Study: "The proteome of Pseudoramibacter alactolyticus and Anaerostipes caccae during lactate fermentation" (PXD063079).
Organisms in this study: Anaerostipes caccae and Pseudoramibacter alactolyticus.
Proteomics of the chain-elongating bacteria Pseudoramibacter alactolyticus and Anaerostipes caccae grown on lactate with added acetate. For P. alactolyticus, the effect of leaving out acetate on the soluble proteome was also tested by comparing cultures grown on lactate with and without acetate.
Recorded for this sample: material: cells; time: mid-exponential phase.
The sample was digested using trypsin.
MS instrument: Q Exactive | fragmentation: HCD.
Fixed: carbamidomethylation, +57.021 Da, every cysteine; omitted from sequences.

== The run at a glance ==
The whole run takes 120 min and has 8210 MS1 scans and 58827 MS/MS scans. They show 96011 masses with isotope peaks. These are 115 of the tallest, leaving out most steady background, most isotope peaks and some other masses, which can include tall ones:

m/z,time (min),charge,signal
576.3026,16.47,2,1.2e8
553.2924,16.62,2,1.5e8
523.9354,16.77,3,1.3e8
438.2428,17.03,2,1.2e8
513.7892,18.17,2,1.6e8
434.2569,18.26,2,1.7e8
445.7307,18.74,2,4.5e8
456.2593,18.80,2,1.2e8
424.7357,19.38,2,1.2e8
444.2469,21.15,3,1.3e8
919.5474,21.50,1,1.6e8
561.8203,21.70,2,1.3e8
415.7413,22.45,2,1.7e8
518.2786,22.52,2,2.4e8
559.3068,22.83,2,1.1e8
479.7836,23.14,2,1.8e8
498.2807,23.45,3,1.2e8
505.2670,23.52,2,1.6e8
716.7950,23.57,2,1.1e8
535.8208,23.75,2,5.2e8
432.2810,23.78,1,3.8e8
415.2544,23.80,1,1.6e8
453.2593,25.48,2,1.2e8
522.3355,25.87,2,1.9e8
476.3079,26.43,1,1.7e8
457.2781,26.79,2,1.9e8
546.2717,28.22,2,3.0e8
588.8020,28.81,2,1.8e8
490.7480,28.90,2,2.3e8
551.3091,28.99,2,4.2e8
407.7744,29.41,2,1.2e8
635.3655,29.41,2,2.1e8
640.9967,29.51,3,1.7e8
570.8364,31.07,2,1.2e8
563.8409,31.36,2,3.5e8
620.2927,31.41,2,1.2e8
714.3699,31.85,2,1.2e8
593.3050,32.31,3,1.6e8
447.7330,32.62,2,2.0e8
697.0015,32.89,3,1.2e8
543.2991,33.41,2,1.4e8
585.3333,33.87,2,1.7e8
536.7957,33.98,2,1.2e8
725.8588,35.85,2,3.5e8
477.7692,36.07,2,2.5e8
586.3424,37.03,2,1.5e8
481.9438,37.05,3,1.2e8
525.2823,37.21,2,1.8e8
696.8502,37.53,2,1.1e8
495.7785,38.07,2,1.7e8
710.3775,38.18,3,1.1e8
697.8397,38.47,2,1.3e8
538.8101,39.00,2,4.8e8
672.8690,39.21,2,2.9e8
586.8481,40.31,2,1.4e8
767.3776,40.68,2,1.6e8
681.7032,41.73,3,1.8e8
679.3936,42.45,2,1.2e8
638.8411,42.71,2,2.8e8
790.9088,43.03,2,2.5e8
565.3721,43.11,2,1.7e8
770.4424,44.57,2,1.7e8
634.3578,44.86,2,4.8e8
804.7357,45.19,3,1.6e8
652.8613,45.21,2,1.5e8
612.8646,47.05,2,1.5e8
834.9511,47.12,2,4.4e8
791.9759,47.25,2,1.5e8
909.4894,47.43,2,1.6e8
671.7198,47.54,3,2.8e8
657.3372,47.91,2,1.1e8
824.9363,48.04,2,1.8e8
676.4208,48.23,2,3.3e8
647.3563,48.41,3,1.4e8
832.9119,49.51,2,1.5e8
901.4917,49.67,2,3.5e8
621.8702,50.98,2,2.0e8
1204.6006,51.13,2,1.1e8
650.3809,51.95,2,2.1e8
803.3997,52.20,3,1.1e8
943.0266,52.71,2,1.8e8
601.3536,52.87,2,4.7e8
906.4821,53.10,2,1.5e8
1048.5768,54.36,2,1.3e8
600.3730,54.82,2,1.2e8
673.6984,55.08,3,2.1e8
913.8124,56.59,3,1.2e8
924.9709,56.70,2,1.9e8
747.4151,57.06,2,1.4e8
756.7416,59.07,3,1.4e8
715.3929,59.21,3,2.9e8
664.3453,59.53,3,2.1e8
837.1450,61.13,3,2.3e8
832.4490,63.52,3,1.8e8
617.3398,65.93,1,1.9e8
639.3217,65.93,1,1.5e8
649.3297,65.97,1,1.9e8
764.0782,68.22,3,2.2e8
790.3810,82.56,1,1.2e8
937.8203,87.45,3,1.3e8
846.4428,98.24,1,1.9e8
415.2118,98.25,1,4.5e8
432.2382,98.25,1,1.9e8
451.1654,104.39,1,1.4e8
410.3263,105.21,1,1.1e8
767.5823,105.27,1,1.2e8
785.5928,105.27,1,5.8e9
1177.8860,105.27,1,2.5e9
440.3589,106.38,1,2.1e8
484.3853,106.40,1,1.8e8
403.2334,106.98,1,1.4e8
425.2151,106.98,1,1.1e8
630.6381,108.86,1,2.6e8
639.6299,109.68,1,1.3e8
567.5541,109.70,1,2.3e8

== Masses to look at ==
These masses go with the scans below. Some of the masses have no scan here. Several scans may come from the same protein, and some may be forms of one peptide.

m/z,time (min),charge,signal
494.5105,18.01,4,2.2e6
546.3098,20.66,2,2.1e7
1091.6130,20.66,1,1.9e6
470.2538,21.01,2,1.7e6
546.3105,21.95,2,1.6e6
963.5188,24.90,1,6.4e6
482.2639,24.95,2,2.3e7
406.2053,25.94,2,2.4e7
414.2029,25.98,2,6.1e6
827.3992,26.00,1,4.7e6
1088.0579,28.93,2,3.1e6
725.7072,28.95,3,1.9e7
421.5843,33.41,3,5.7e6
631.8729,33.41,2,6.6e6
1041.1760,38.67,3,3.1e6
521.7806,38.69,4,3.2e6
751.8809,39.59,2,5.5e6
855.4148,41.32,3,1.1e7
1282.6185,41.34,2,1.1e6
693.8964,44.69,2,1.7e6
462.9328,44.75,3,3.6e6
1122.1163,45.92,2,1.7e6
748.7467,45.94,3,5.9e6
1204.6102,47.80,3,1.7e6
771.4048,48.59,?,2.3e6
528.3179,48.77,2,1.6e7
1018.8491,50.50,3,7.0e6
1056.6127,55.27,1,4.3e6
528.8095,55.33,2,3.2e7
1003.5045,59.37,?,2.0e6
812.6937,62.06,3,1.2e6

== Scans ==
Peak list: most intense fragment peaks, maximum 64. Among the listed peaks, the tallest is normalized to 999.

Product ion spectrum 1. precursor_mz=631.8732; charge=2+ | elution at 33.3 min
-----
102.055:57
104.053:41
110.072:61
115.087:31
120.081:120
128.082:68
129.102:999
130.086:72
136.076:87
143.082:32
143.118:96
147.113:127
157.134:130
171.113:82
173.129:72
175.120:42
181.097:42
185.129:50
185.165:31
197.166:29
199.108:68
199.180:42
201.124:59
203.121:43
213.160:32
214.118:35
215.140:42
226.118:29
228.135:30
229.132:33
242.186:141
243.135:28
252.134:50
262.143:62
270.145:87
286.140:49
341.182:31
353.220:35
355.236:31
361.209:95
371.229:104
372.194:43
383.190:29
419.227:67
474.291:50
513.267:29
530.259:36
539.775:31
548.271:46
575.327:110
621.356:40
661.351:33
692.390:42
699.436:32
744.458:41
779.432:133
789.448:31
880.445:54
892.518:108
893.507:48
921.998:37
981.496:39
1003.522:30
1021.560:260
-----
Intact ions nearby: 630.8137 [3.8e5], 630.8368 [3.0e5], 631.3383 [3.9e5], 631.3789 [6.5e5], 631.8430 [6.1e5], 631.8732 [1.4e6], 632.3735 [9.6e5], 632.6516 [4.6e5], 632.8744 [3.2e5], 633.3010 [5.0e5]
Suggested sequence: LKEISAFIVDK, probability 0.99
Peak assignments: {"E immonium": 102.055, "F immonium": 120.081, "y1-H2O": 129.102, "y1-NH3": 130.086, "y1": 147.113, "b2": 242.186, "y2": 262.143, "b3-H2O": 353.220, "y3": 361.209, "b3": 371.229, "ISAF internal": 419.227, "y4": 474.291, "y10++": 575.327, "y5": 621.356, "y6": 692.390, "y7": 779.432, "b7": 789.448, "y8": 892.518, "y9": 1021.560}

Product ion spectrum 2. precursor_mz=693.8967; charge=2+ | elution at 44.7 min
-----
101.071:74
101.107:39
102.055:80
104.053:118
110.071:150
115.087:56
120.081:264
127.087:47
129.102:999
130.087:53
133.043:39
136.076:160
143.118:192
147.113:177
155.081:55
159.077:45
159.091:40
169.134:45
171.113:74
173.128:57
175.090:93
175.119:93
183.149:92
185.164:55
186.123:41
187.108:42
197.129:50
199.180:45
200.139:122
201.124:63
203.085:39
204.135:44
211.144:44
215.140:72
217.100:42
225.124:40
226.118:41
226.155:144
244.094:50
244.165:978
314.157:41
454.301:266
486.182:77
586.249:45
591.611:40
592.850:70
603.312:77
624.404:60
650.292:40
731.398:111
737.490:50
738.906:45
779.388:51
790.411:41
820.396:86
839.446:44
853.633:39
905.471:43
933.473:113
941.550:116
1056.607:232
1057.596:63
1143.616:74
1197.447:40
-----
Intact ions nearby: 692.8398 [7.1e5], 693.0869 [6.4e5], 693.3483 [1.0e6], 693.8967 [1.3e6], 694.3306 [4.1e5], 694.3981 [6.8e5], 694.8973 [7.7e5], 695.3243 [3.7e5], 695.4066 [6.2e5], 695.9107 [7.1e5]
Suggested sequence: MAKN(deam)GFLGIPIPK, probability 0.95
Peak assignments: {"K immonium": 101.107, "M immonium": 104.053, "F immonium": 120.081, "y1-H2O": 129.102, "y1-NH3": 130.087, "LG-CO internal": 143.118, "y1": 147.113, "LG internal": 171.113, "a2": 175.090, "IP-CO internal": 183.149, "AK internal": 200.139, "b2": 203.085, "IP internal": 211.144, "y2-H2O": 226.155, "y2": 244.165, "b3-NH3": 314.157, "y4": 454.301, "y11++": 592.850, "y6": 624.404, "b6": 650.292, "y7": 737.490, "b8": 820.396, "b9": 933.473, "y10": 1056.607, "b11": 1143.616}

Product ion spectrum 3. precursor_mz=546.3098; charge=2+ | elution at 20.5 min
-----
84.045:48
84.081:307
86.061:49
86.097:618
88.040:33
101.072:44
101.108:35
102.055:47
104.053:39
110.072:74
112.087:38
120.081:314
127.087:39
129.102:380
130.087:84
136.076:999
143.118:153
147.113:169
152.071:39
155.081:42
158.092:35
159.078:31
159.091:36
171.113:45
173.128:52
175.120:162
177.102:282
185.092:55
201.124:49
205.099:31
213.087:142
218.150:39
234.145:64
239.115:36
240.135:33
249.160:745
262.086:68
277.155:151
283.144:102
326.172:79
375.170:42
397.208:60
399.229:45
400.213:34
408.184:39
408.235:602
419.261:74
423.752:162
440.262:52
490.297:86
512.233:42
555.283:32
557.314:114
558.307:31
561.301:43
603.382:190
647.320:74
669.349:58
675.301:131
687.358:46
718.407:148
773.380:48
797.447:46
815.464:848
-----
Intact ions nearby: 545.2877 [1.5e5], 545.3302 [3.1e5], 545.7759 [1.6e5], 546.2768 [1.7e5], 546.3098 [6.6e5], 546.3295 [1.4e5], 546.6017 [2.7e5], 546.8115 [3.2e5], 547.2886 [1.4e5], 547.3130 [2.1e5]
Suggested sequence: YLPDLASGKK, probability 0.99
Peak assignments: {"K-NH3 immonium": 84.081, "L/I immonium": 86.097, "D immonium": 88.040, "K immonium": 101.108, "y1-H2O": 129.102, "y1-NH3": 130.087, "Y immonium": 136.076, "y1": 147.113, "AS internal": 159.078, "PD-CO internal": 185.092, "PD internal": 213.087, "a2": 249.160, "b2": 277.155, "LPD internal": 326.172, "PDLA internal": 397.208, "y8-H2O++": 399.229, "y8++": 408.235, "y4": 419.261, "y5": 490.297, "y6": 603.382, "y7": 718.407, "y8-H2O": 797.447, "y8": 815.464}

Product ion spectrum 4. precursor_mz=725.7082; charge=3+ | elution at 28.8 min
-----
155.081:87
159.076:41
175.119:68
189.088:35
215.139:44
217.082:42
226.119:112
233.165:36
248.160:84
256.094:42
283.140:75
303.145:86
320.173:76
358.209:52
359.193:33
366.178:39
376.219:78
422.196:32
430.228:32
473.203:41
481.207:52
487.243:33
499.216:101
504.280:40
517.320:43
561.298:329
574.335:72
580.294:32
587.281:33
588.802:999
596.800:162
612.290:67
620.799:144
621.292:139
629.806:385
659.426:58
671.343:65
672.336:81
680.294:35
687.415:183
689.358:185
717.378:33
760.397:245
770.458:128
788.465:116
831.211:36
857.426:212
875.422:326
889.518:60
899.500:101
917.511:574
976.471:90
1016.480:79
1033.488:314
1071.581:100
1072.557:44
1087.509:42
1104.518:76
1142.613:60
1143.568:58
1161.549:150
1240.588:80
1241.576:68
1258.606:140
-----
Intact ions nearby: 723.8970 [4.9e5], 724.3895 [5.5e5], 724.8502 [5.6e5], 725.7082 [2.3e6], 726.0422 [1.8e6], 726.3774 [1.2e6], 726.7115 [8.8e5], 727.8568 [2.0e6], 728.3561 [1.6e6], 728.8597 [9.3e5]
Suggested sequence: KLGAFGLTEPGAGTDAQGQQTK, probability 0.99
Peak assignments: {"PG internal": 155.081, "GT internal": 159.076, "TD-CO internal": 189.088, "LT internal": 215.139, "TD internal": 217.082, "PGA internal": 226.119, "y2": 248.160, "PGAG internal": 283.140, "y3-H2O": 358.209, "y3-NH3": 359.193, "y3": 376.219, "PGAGTD internal": 499.216, "y4": 504.280, "b5": 517.320, "y5": 561.298, "b6": 574.335, "y13-H2O++": 620.799, "y13-NH3++": 621.292, "y13++": 629.806, "a7": 659.426, "y6-H2O": 671.343, "y6-NH3": 672.336, "b7": 687.415, "y6": 689.358, "y7": 760.397, "b8-H2O": 770.458, "b8": 788.465, "y8": 875.422, "a9": 889.518, "b9-H2O": 899.500, "b9": 917.511, "y9": 976.471, "y10": 1033.488, "b11": 1071.581, "y11-NH3": 1087.509, "y11": 1104.518, "b12": 1142.613, "y12": 1161.549, "y13-H2O": 1240.588, "y13-NH3": 1241.576, "y13": 1258.606}

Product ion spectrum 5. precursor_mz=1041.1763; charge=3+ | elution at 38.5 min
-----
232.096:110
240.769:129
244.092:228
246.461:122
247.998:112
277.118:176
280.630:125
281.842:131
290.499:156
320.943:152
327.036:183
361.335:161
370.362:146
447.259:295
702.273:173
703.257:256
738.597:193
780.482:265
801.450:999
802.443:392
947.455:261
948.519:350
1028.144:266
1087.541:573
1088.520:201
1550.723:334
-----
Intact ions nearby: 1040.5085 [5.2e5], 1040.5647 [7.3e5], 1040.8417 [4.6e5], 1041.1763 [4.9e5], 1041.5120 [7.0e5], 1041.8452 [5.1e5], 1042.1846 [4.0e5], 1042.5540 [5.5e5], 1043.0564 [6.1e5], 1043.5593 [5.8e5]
Suggested sequence: EFAENEVKPLAQDVDETEQFPKETAQK via the M+1 peak, probability 0.60
Peak assignments: {"EN internal": 244.092, "b2": 277.118, "y4": 447.259, "b6-H2O": 702.273, "b6-NH3": 703.257, "y7": 801.450, "b8": 947.455, "y8": 948.519, "y19++": 1087.541, "y13": 1550.723}

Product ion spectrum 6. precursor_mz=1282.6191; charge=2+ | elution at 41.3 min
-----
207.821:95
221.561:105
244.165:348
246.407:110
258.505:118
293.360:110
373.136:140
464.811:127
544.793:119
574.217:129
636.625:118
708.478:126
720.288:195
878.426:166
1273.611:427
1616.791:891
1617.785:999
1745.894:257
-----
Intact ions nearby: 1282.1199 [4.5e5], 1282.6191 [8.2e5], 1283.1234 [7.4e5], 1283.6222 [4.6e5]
Suggested sequence: EFAENEVKPLAQDVDETEQFPK via the M+1 peak, probability 0.60
Peak assignments: {"y2": 244.165, "ENE internal": 373.136, "b5-NH3": 574.217, "b6": 720.288, "y7": 878.426, "p-NH3++": 1273.611, "y14": 1616.791, "y14 iso1": 1617.785}

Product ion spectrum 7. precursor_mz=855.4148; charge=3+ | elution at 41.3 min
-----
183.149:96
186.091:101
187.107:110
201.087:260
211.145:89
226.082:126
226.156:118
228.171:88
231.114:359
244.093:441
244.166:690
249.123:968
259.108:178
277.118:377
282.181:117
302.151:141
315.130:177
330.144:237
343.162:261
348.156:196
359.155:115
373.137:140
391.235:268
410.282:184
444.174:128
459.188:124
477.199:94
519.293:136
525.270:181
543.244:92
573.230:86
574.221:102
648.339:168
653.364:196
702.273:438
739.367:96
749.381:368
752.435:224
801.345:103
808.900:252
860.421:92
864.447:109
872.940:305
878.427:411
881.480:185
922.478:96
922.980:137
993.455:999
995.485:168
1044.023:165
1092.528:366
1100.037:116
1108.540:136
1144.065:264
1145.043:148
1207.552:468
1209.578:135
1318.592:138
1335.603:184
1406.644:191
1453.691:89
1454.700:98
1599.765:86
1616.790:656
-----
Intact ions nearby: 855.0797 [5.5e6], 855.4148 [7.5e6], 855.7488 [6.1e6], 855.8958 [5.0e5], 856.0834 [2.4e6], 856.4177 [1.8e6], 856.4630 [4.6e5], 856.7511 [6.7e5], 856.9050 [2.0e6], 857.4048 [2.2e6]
Suggested sequence: EFAENEVKPLAQDVDETEQFPK via the M+1 peak, probability 0.99
Peak assignments: {"PL-CO internal": 183.149, "AE internal": 201.087, "PL internal": 211.145, "EN-H2O internal": 226.082, "y2-H2O": 226.156, "VK internal": 228.171, "EN internal": 244.093, "y2": 244.166, "a2": 249.123, "b2-H2O": 259.108, "b2": 277.118, "PLA internal": 282.181, "AEN internal": 315.130, "b3-H2O": 330.144, "NEV internal": 343.162, "b3": 348.156, "TEQ internal": 359.155, "ENE internal": 373.137, "y3": 391.235, "AENE internal": 444.174, "b4-H2O": 459.188, "b4": 477.199, "y4": 519.293, "PLAQD internal": 525.270, "b5-H2O": 573.230, "b5-NH3": 574.221, "y5": 648.339, "b6-H2O": 702.273, "y19+++": 739.367, "y6": 749.381, "b7-H2O": 801.345, "y14++": 808.900, "y7-H2O": 860.421, "y15++": 872.940, "y7": 878.427, "y16++": 922.478, "y16++ iso1": 922.980, "y8": 993.455, "y18++": 1044.023, "y9": 1092.528, "y19-NH3++": 1100.037, "y19++": 1108.540, "y20++": 1144.065, "y10": 1207.552, "y11-NH3": 1318.592, "y11": 1335.603, "y12": 1406.644, "b13-H2O": 1453.691, "b13-NH3": 1454.700, "y14-NH3": 1599.765, "y14": 1616.790}

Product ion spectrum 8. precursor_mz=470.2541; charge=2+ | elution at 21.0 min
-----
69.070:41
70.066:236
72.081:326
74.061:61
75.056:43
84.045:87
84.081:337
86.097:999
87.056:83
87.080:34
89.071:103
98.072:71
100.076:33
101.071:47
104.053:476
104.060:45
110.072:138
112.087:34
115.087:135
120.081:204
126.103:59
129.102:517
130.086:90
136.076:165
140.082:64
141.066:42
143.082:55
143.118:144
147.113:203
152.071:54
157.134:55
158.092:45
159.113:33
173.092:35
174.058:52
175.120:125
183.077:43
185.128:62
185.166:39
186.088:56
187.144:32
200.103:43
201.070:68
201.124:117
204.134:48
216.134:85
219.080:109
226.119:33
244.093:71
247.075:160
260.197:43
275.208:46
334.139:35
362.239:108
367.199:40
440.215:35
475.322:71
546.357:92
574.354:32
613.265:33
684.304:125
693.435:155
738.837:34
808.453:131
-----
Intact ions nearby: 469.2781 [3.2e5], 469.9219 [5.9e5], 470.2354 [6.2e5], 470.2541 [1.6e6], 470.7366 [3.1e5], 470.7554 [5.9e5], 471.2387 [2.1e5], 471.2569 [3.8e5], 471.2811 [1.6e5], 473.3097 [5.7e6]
Suggested sequence: MDFALSKK, probability 0.99
Peak assignments: {"K-NH3 immonium": 84.081, "L/I immonium": 86.097, "M immonium": 104.053, "F immonium": 120.081, "y1-H2O": 129.102, "y1-NH3": 130.086, "y1": 147.113, "a2": 219.080, "b2": 247.075, "y2": 275.208, "DFA internal": 334.139, "y3": 362.239, "y4": 475.322, "y5": 546.357, "y6": 693.435, "y7": 808.453}

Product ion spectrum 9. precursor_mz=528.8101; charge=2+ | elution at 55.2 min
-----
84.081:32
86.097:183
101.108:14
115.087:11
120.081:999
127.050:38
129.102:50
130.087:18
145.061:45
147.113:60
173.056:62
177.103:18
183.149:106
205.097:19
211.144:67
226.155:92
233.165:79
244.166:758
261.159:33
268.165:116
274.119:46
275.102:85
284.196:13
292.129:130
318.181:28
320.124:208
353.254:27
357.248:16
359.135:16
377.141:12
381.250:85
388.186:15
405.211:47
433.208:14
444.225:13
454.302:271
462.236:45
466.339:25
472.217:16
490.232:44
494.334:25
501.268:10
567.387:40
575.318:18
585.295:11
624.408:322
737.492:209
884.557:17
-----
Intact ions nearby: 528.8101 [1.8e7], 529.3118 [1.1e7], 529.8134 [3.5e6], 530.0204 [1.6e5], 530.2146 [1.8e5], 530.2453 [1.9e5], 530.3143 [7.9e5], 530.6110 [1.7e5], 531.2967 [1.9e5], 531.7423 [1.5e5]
Compared with scan 2, the neutral mass is about 330.17 Da lighter. Shared peaks include that scan's y1, y2, y4, y6 and y7. Shifted by that mass: that scan's b6 to 320.124 (b3 here), b8 to 490.232 (b5 here).
Suggested sequence: N(deam)GFLGIPIPK, probability 0.99
Peak assignments: {"K-NH3 immonium": 84.081, "L/I immonium": 86.097, "K immonium": 101.108, "F immonium": 120.081, "y1-H2O": 129.102, "y1-NH3": 130.087, "a2": 145.061, "y1": 147.113, "b2": 173.056, "GF-CO internal": 177.103, "IP-CO internal": 183.149, "GF internal": 205.097, "IP internal": 211.144, "y2-H2O": 226.155, "FL-CO internal": 233.165, "y2": 244.166, "FL internal": 261.159, "GIP internal": 268.165, "y5++": 284.196, "a3": 292.129, "GFL internal": 318.181, "b3": 320.124, "y3": 357.248, "LGIP internal": 381.250, "a4": 405.211, "b4": 433.208, "y4": 454.302, "a5": 462.236, "b5-H2O": 472.217, "b5": 490.232, "y5": 567.387, "y6": 624.408, "y7": 737.492, "y8": 884.557}

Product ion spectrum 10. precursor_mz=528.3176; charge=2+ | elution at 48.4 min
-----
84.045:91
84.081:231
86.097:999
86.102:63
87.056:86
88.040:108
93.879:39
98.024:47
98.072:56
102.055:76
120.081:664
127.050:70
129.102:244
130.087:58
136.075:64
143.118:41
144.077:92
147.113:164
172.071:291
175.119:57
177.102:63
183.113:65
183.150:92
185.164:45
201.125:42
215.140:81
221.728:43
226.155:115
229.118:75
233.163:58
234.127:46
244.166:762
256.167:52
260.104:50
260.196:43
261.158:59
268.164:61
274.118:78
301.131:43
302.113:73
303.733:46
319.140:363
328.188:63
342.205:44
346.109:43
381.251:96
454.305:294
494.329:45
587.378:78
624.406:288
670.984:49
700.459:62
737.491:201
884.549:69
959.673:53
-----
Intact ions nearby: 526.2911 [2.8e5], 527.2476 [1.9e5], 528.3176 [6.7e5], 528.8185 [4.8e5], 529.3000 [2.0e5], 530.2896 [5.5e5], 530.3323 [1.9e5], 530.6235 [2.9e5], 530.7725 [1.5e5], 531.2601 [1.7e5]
Relative to scan 9, this peptide measures about 0.99 Da lighter. Shared peaks include scan 9's y1, y2, y4, y6, y7 and y8. Moved by the same mass: scan 9's b2 to 172.071, b3 to 319.140.
Suggested sequence: NGFLGIPIPK, probability 0.99
Peak assignments: {"K-NH3 immonium": 84.081, "L/I immonium": 86.097, "a1": 87.056, "F immonium": 120.081, "y1-H2O": 129.102, "y1-NH3": 130.087, "a2": 144.077, "y1": 147.113, "b2": 172.071, "y2-H2O": 226.155, "FL-CO internal": 233.163, "y2": 244.166, "FL internal": 261.158, "GIP internal": 268.164, "b3-H2O": 301.131, "b3-NH3": 302.113, "b3": 319.140, "LGIP internal": 381.251, "y4": 454.305, "y6": 624.406, "y7": 737.491, "y8": 884.549}

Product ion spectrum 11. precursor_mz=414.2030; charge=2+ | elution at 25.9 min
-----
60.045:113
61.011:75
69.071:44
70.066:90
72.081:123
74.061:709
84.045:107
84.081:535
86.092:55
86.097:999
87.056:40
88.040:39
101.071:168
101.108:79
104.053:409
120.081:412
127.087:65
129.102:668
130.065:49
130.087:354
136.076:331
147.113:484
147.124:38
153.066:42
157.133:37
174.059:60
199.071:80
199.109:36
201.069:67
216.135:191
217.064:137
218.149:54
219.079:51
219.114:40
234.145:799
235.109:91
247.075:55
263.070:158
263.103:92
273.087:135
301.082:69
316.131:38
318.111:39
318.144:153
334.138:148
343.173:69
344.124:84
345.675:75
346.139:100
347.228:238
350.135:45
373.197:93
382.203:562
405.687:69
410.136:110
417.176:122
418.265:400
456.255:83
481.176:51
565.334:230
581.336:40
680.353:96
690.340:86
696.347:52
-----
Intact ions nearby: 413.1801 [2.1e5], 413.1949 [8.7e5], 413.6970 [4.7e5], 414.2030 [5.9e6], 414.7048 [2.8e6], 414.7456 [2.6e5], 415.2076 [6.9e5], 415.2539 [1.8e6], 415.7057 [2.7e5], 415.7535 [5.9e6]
Suggested sequence: M(ox)DFALSK, probability 0.99
Peak assignments: {"S immonium": 60.045, "K-NH3 immonium": 84.081, "L/I immonium": 86.097, "D immonium": 88.040, "K immonium": 101.108, "M immonium": 104.053, "F immonium": 120.081, "y1-H2O": 129.102, "y1-NH3": 130.087, "y1": 147.113, "b2-CH4SO": 199.071, "y2-H2O": 216.135, "FA internal": 219.114, "y2": 234.145, "DF-CO internal": 235.109, "b2": 263.070, "DF internal": 263.103, "DFA internal": 334.138, "b3-CH4SO": 346.139, "y3": 347.228, "p-CH4SO++": 382.203, "p-NH3++": 405.687, "b3": 410.136, "b4-CH4SO": 417.176, "y4": 418.265, "b4": 481.176, "y5": 565.334}

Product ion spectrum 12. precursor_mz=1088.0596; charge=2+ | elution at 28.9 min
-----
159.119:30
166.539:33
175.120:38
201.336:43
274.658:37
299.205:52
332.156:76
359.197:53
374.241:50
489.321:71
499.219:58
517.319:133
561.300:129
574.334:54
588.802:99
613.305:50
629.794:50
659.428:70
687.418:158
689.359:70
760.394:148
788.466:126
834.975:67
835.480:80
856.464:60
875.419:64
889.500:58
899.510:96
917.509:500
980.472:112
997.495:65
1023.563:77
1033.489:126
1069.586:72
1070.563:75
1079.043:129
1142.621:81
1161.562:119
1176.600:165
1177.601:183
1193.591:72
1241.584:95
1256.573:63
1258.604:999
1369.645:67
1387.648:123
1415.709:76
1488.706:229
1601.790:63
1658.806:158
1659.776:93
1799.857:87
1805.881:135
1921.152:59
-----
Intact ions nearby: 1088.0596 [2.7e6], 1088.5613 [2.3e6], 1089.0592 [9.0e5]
Same neutral mass as scan 4, in a different charge state and at about the same time. Recurring here: scan 4's y5, y6, y7, y8, y10, y12, y13 and y13++.
Suggested sequence: KLGAFGLTEPGAGTDAQGQQTK, probability 0.99
Peak assignments: {"b3": 299.205, "y3-NH3": 359.197, "a5": 489.321, "b5": 517.319, "y5": 561.300, "b6": 574.334, "y13++": 629.794, "a7": 659.428, "b7": 687.418, "y6": 689.359, "y7": 760.394, "b8": 788.466, "y8": 875.419, "b9-H2O": 899.510, "b9": 917.509, "y10": 1033.489, "p-H2O++": 1079.043, "b12": 1142.621, "y12": 1161.562, "y13-NH3": 1241.584, "y13": 1258.604, "y14-H2O": 1369.645, "y14": 1387.648, "b15": 1415.709, "y15": 1488.706, "y16": 1601.790, "y17": 1658.806, "y18": 1805.881}

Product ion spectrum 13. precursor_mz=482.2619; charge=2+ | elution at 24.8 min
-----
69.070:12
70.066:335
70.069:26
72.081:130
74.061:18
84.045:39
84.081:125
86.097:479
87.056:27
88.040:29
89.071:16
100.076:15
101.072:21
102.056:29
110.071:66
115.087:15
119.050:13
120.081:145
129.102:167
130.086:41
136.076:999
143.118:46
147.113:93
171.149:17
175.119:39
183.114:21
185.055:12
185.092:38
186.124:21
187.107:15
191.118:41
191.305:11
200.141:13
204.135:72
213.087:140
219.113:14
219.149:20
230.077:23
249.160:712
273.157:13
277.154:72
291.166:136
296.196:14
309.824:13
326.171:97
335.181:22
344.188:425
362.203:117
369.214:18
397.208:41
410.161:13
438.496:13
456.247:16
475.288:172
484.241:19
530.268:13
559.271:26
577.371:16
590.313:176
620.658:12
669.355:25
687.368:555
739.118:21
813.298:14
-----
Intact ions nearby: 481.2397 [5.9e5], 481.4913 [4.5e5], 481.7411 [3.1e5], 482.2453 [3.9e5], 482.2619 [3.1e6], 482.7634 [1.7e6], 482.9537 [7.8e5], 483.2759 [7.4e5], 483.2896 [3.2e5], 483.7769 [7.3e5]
Relative to scan 3, the neutral mass is about 128.10 Da lighter. Recurring here: that scan's b2 and y1. Shifted by that mass: that scan's y4 to 291.166 (y3 here), y5 to 362.203 (y4 here), y6 to 475.288 (y5 here), y7 to 590.313 (y6 here), y8 to 687.368 (y7 here).
Suggested sequence: YLPDLASGK, probability 0.99
Peak assignments: {"P immonium": 70.066, "K-NH3 immonium": 84.081, "L/I immonium": 86.097, "D immonium": 88.040, "y1-H2O": 129.102, "y1-NH3": 130.086, "Y immonium": 136.076, "y1": 147.113, "PD-CO internal": 185.092, "y2-H2O": 186.124, "y2-NH3": 187.107, "y2": 204.135, "PD internal": 213.087, "a2": 249.160, "y3-H2O": 273.157, "b2": 277.154, "y3": 291.166, "LPD internal": 326.171, "y7-H2O++": 335.181, "y7++": 344.188, "y4": 362.203, "PDLA internal": 397.208, "y5": 475.288, "PDLAS internal": 484.241, "y6": 590.313, "y7-H2O": 669.355, "y7": 687.368}

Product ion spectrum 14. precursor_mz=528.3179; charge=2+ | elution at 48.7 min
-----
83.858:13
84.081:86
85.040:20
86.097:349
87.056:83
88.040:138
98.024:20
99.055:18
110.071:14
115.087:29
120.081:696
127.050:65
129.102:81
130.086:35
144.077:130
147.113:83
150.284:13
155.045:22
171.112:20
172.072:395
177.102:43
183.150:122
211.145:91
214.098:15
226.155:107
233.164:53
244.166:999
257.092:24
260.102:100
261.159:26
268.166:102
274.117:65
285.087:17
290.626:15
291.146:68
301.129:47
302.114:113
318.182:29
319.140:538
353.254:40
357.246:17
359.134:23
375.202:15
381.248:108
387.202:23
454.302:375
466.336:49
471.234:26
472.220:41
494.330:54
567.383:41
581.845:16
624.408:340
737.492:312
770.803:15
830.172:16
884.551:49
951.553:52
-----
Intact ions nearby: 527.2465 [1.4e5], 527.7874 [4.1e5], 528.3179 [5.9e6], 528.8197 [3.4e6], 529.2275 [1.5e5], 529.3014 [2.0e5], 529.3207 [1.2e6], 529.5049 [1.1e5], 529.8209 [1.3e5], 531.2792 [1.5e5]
The same precursor as scan 10 and at about the same time. Shared peaks include that scan's b2, b3, y1, y2, y4, y6 and y7.
Suggested sequence: NGFLGIPIPK, probability 0.99
Peak assignments: {"K-NH3 immonium": 84.081, "L/I immonium": 86.097, "a1": 87.056, "F immonium": 120.081, "y1-H2O": 129.102, "y1-NH3": 130.086, "a2": 144.077, "y1": 147.113, "b2-NH3": 155.045, "LG internal": 171.112, "b2": 172.072, "IP-CO internal": 183.150, "IP internal": 211.145, "y2-H2O": 226.155, "FL-CO internal": 233.164, "y2": 244.166, "FL internal": 261.159, "GIP internal": 268.166, "a3": 291.146, "b3-H2O": 301.129, "b3-NH3": 302.114, "GFL internal": 318.182, "b3": 319.140, "y3": 357.246, "GFLG internal": 375.202, "LGIP internal": 381.248, "y4": 454.302, "b5-H2O": 471.234, "b5-NH3": 472.220, "y5": 567.383, "y6": 624.408, "y7": 737.492}

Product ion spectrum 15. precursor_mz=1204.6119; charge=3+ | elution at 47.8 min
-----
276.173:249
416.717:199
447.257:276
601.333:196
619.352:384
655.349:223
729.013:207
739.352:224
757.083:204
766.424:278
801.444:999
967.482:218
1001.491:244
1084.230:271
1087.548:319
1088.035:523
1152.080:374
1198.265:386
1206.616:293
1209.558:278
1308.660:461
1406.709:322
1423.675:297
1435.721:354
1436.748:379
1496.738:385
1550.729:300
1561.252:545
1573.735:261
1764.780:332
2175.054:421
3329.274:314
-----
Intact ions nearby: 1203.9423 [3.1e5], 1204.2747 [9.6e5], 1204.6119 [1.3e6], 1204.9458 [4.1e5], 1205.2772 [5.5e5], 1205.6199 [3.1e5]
Suggested sequence: TLFKEFAENEVKPLAQ(deam)DVDETEQFPKETAQK via the M+1 peak, probability 0.85
Peak assignments: {"FK internal": 276.173, "y4": 447.257, "b5-H2O": 601.333, "b5": 619.352, "b6": 766.424, "y7": 801.444, "y19++": 1088.035, "y20++": 1152.080, "p-H2O+++": 1198.265, "b10": 1209.558, "b11": 1308.660, "y12": 1435.721, "b12": 1436.748, "y26++": 1496.738, "y13": 1550.729, "y27++": 1561.252, "b27-H2O++": 1573.735, "y19": 2175.054}

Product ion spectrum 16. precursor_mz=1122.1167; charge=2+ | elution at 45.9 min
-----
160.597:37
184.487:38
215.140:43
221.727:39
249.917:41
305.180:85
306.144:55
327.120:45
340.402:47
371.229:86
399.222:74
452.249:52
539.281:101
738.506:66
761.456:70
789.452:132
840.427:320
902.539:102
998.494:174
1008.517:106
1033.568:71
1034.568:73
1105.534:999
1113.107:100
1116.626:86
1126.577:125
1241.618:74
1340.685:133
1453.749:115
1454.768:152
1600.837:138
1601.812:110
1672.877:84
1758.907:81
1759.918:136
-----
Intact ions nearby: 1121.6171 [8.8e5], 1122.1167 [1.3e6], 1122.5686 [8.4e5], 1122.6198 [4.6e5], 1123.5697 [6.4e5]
Suggested sequence: LKEISAFIVDKGTPGFSFGTK via the M+1 peak, probability 0.99
Peak assignments: {"y3": 305.180, "SAF internal": 306.144, "b3": 371.229, "y4": 452.249, "y5": 539.281, "a7": 761.456, "b7": 789.452, "y8": 840.427, "b8": 902.539, "y10": 998.494, "p-NH3++": 1113.107, "b10": 1116.626, "y11": 1126.577, "y12": 1241.618, "y13": 1340.685, "y14": 1453.749, "y15": 1600.837, "y17": 1758.907, "y17 iso1": 1759.918}

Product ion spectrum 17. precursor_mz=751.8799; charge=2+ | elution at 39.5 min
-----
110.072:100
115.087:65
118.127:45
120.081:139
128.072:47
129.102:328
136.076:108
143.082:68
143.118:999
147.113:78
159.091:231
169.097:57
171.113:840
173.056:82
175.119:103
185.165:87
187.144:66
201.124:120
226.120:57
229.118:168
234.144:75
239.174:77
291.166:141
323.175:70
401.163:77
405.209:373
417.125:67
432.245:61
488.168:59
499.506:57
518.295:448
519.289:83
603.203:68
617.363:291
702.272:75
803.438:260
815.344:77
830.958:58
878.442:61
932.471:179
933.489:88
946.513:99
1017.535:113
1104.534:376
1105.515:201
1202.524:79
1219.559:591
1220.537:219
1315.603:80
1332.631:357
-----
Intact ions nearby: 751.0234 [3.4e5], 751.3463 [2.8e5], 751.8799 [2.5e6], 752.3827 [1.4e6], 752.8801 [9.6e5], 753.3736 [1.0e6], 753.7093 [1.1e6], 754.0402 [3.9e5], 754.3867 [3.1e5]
Suggested sequence: AVLDGDEWVLNGSK, probability 0.99
Peak assignments: {"y1-H2O": 129.102, "a2": 143.118, "y1": 147.113, "W immonium": 159.091, "b2": 171.113, "DG internal": 173.056, "LD-CO internal": 201.124, "LD internal": 229.118, "y2": 234.144, "y3": 291.166, "y4": 405.209, "DGDE internal": 417.125, "y5": 518.295, "y6": 617.363, "y7": 803.438, "y8": 932.471, "y10": 1104.534, "y11-NH3": 1202.524, "y11": 1219.559, "y12-NH3": 1315.603, "y12": 1332.631}

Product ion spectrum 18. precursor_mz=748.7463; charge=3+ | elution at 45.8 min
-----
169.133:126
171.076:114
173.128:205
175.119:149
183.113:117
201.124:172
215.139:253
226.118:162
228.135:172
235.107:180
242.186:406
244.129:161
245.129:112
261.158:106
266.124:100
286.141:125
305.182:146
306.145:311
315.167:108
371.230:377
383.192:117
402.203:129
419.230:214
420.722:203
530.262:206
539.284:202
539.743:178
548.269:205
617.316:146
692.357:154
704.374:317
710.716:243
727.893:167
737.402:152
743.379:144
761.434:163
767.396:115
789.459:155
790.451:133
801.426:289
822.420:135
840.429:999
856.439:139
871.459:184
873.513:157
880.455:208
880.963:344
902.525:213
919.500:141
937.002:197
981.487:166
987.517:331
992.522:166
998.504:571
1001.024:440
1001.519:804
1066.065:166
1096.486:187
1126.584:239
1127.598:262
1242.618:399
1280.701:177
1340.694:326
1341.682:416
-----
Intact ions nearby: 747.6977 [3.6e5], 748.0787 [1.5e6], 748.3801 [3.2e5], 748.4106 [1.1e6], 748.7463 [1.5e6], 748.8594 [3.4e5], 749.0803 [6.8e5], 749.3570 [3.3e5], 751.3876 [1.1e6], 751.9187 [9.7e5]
Suggested sequence: LKEISAFIVDKGTPGFSFGTK via the M+2 peak, probability 0.99
Peak assignments: {"b2": 242.186, "y3": 305.182, "SAF internal": 306.145, "b3": 371.230, "ISAF internal": 419.230, "y8++": 420.722, "y5": 539.284, "y7": 743.379, "b7": 789.459, "y8-H2O": 822.420, "y8": 840.429, "y17-NH3++": 871.459, "b8": 902.525, "y10-NH3": 981.487, "y19-NH3++": 992.522, "y10": 998.504, "y19++": 1001.024, "y19++ iso1": 1001.519, "y11": 1126.584, "y11 iso1": 1127.598, "y13": 1340.694}

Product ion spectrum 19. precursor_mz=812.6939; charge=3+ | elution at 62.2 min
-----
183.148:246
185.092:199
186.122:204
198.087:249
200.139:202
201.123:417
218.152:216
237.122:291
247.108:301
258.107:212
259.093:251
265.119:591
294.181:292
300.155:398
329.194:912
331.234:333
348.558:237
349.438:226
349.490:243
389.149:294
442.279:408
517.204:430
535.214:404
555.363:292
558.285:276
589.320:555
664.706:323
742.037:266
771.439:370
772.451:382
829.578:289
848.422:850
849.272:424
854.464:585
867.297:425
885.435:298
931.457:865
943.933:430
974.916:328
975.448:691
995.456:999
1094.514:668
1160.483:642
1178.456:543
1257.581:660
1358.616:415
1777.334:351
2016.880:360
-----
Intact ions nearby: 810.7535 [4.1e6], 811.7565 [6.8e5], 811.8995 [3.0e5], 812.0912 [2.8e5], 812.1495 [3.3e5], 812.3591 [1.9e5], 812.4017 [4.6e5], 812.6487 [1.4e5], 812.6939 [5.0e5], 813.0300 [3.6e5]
Suggested sequence: EYGGQGCDPLTYVM(ox)CVEELAK via the M+1 peak, probability 0.99
Peak assignments: {"y2-H2O": 200.139, "y2-NH3": 201.123, "y2": 218.152, "EE internal": 259.093, "a2": 265.119, "y3": 331.234, "b4-H2O": 389.149, "b5-H2O": 517.204, "b5": 535.214, "y5": 589.320, "y7": 848.422, "b8-H2O": 849.272, "b8": 867.297, "y8-CH4SO": 931.457, "y8": 995.456, "y9": 1094.514, "b11-H2O": 1160.483, "b11": 1178.456, "y10": 1257.581, "y11": 1358.616}

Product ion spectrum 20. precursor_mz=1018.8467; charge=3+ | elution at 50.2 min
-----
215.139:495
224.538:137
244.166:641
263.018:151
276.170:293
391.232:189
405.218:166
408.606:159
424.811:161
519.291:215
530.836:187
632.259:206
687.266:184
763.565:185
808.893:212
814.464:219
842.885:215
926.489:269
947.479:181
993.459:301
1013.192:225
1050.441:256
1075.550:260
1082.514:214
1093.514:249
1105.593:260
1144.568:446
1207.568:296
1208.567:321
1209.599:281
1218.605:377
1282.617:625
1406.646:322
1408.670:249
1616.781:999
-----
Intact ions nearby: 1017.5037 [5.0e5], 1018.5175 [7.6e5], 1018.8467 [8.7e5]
Suggested sequence: TLFKEFAENEVKPLAQDVDETEQFPK via the M+2 peak, probability 0.80; TLFKEFAEN(deam)EVKPLAQDVDETEQFPK via the M+1 peak, probability 0.10
The 1 Da shift has two readings: isotope or deamidation.
Peak assignments (top candidate): {"b2": 215.139, "y2": 244.166, "FK internal": 276.170, "y3": 391.232, "y4": 519.291, "y14++": 808.893, "y8": 993.459, "y10": 1207.568, "y21-H2O++": 1208.567, "b10": 1209.599, "y12": 1406.646, "y14": 1616.781}

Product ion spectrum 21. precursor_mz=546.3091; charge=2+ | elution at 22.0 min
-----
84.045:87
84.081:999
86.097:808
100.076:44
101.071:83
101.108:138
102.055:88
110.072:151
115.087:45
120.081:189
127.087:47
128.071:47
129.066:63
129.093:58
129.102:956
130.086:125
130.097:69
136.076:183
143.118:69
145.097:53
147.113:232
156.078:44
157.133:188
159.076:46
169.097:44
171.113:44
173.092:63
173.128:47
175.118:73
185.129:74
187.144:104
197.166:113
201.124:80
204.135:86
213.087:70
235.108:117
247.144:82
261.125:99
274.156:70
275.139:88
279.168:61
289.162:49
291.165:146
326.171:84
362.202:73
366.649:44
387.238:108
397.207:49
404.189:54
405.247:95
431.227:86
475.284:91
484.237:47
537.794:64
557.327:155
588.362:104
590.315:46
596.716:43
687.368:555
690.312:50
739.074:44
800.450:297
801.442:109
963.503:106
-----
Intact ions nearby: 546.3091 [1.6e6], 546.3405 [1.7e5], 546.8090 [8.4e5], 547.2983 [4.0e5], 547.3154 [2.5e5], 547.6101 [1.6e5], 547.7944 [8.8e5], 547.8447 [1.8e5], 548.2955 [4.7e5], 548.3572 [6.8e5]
Compared with scan 13, this peptide measures about 128.09 Da heavier. The peaks in common include that scan's y1, y2, y3, y4, y5, y6 and y7. Shifted by that mass: that scan's b2 to 405.247 (b3 here).
Suggested sequence: KYLPDLASGK, probability 0.99
Peak assignments: {"K-NH3 immonium": 84.081, "L/I immonium": 86.097, "a1": 101.108, "y1-H2O": 129.102, "y1-NH3": 130.086, "Y immonium": 136.076, "y1": 147.113, "y2": 204.135, "b2-H2O": 274.156, "b2-NH3": 275.139, "y3": 291.165, "LPD internal": 326.171, "y4": 362.202, "b3-H2O": 387.238, "PDLA internal": 397.207, "b3": 405.247, "y5": 475.284, "PDLAS internal": 484.237, "p-NH3++": 537.794, "y6": 590.315, "y7": 687.368, "y8": 800.450, "b7": 801.442, "y9": 963.503}

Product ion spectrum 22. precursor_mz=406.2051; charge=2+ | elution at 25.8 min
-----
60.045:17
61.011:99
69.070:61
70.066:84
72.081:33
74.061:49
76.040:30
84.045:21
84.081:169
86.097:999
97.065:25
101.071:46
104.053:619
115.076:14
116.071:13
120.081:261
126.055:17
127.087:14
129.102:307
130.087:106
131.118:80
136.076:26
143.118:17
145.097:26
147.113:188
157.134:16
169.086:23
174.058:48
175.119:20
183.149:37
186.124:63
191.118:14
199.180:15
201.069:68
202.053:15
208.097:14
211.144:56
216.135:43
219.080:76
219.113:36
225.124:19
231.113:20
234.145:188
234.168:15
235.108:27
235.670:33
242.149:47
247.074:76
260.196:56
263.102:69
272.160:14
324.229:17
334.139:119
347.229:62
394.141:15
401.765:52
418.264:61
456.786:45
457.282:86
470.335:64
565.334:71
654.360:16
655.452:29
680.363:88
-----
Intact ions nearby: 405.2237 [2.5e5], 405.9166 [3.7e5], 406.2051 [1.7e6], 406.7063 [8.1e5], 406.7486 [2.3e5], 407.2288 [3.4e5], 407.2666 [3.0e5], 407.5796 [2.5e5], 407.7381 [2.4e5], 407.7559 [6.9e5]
Against scan 11, the neutral mass is about 16.00 Da lighter. The peaks in common include scan 11's y1, y2, y3, y4 and y5. Moved by the same mass: scan 11's b2 to 247.074, b3 to 394.141.
Suggested sequence: MDFALSK, probability 0.99
Peak assignments: {"S immonium": 60.045, "K-NH3 immonium": 84.081, "L/I immonium": 86.097, "M immonium": 104.053, "F immonium": 120.081, "y1-H2O": 129.102, "y1-NH3": 130.087, "y1": 147.113, "FA-CO internal": 191.118, "y2-H2O": 216.135, "a2": 219.080, "FA internal": 219.113, "y2": 234.145, "DF-CO internal": 235.108, "b2": 247.074, "DF internal": 263.102, "ALS internal": 272.160, "DFA internal": 334.139, "y3": 347.229, "b3": 394.141, "y4": 418.264, "y5": 565.334, "y6": 680.363}

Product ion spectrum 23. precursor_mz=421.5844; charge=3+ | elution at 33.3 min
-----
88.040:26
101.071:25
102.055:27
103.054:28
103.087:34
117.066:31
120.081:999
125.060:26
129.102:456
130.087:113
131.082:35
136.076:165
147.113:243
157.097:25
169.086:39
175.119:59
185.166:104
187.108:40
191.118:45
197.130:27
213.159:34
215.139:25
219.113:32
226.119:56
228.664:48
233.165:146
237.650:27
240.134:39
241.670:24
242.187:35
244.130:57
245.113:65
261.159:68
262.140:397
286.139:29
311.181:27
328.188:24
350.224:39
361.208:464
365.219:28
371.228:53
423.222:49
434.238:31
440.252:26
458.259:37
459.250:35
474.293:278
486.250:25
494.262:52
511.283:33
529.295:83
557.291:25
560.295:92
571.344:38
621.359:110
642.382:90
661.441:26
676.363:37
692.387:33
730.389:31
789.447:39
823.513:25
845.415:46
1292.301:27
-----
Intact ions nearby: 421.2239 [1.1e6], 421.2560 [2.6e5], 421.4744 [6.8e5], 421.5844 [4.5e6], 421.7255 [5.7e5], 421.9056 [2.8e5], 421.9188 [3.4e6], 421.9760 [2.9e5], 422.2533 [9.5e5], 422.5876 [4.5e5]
The same neutral mass as scan 1, in a different charge state and at about the same time. Recurring here: that scan's b2, b3, b7, y1, y2, y3, y4 and y5.
Suggested sequence: LKEISAFIVDK, probability 0.95
Peak assignments: {"D immonium": 88.040, "E immonium": 102.055, "F immonium": 120.081, "y1-H2O": 129.102, "y1-NH3": 130.087, "y1": 147.113, "IV-CO internal": 185.166, "AF-CO internal": 191.118, "IV internal": 213.159, "AF internal": 219.113, "FI-CO internal": 233.165, "y4++": 237.650, "b2": 242.187, "y2-H2O": 244.130, "y2-NH3": 245.113, "FI internal": 261.159, "y2": 262.140, "y5++": 311.181, "IVD internal": 328.188, "y3": 361.208, "b3": 371.228, "KEIS internal": 458.259, "y4": 474.293, "y9++": 511.283, "b5": 571.344, "y5": 621.359, "b6": 642.382, "b7": 789.447}

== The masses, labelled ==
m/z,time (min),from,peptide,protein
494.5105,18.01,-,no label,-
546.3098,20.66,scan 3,YLPDLASGKK,"Acyl-CoA dehydrogenase, C-terminal domain protein (B0M9N1)"
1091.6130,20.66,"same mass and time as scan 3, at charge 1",YLPDLASGKK,"Acyl-CoA dehydrogenase, C-terminal domain protein (B0M9N1)"
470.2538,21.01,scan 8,MDFALSKK,"Acyl-CoA dehydrogenase, C-terminal domain protein (B0M9N1)"
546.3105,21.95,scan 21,KYLPDLASGK,"Acyl-CoA dehydrogenase, C-terminal domain protein (B0M9N1)"
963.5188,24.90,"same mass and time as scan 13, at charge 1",YLPDLASGK,"Acyl-CoA dehydrogenase, C-terminal domain protein (B0M9N1)"
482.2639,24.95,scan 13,YLPDLASGK,"Acyl-CoA dehydrogenase, C-terminal domain protein (B0M9N1)"
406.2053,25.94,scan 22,MDFALSK,"Acyl-CoA dehydrogenase, C-terminal domain protein (B0M9N1)"
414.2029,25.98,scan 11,M(ox)DFALSK,"Acyl-CoA dehydrogenase, C-terminal domain protein (B0M9N1)"
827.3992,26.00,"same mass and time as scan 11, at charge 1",M(ox)DFALSK,"Acyl-CoA dehydrogenase, C-terminal domain protein (B0M9N1)"
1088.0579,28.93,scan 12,KLGAFGLTEPGAGTDAQGQQTK,"Acyl-CoA dehydrogenase, C-terminal domain protein (B0M9N1)"
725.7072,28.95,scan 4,KLGAFGLTEPGAGTDAQGQQTK,"Acyl-CoA dehydrogenase, C-terminal domain protein (B0M9N1)"
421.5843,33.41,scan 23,LKEISAFIVDK,"Acyl-CoA dehydrogenase, C-terminal domain protein (B0M9N1)"
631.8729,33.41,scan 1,LKEISAFIVDK,"Acyl-CoA dehydrogenase, C-terminal domain protein (B0M9N1)"
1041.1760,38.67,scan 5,EFAENEVKPLAQDVDETEQFPKETAQK via the M+1 peak (uncertain),"Acyl-CoA dehydrogenase, C-terminal domain protein (B0M9N1), if the peptide is right"
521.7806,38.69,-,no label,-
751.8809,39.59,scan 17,AVLDGDEWVLNGSK,"Acyl-CoA dehydrogenase, C-terminal domain protein (B0M9N1)"
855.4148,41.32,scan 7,EFAENEVKPLAQDVDETEQFPK via the M+1 peak,"Acyl-CoA dehydrogenase, C-terminal domain protein (B0M9N1)"
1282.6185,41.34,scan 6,EFAENEVKPLAQDVDETEQFPK via the M+1 peak (uncertain),"Acyl-CoA dehydrogenase, C-terminal domain protein (B0M9N1), if the peptide is right"
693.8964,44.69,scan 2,MAKN(deam)GFLGIPIPK,"Acyl-CoA dehydrogenase, C-terminal domain protein (B0M9N1)"
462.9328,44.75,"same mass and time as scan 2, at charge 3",MAKN(deam)GFLGIPIPK,"Acyl-CoA dehydrogenase, C-terminal domain protein (B0M9N1)"
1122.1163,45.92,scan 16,LKEISAFIVDKGTPGFSFGTK via the M+1 peak,"Acyl-CoA dehydrogenase, C-terminal domain protein (B0M9N1)"
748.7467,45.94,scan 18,LKEISAFIVDKGTPGFSFGTK via the M+2 peak,"Acyl-CoA dehydrogenase, C-terminal domain protein (B0M9N1)"
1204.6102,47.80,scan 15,TLFKEFAENEVKPLAQ(deam)DVDETEQFPKETAQK via the M+1 peak,"Acyl-CoA dehydrogenase, C-terminal domain protein (B0M9N1)"
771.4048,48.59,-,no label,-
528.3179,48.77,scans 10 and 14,NGFLGIPIPK,"Acyl-CoA dehydrogenase, C-terminal domain protein (B0M9N1)"
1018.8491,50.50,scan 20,TLFKEFAENEVKPLAQDVDETEQFPK via the M+2 peak (uncertain),"Acyl-CoA dehydrogenase, C-terminal domain protein (B0M9N1)"
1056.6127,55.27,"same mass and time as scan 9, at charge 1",N(deam)GFLGIPIPK,"Acyl-CoA dehydrogenase, C-terminal domain protein (B0M9N1)"
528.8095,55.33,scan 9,N(deam)GFLGIPIPK,"Acyl-CoA dehydrogenase, C-terminal domain protein (B0M9N1)"
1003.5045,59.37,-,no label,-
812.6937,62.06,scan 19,EYGGQGCDPLTYVM(ox)CVEELAK via the M+1 peak,"Acyl-CoA dehydrogenase, C-terminal domain protein (B0M9N1)"

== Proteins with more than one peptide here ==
- Scans 1, 2, 3, 4, 7, 8, 9, 10, 11, 12, 13, 14, 15, 16, 17, 18, 19, 20, 21, 22 and 23: 15 peptides of Acyl-CoA dehydrogenase, C-terminal domain protein (ANACAC_00253, B0M9N1, Anaerostipes caccae). These scans cover residues 1-8, 14-78, 109-154 and 182-202 of its 383 residues. Scans 5 and 6 may belong here too.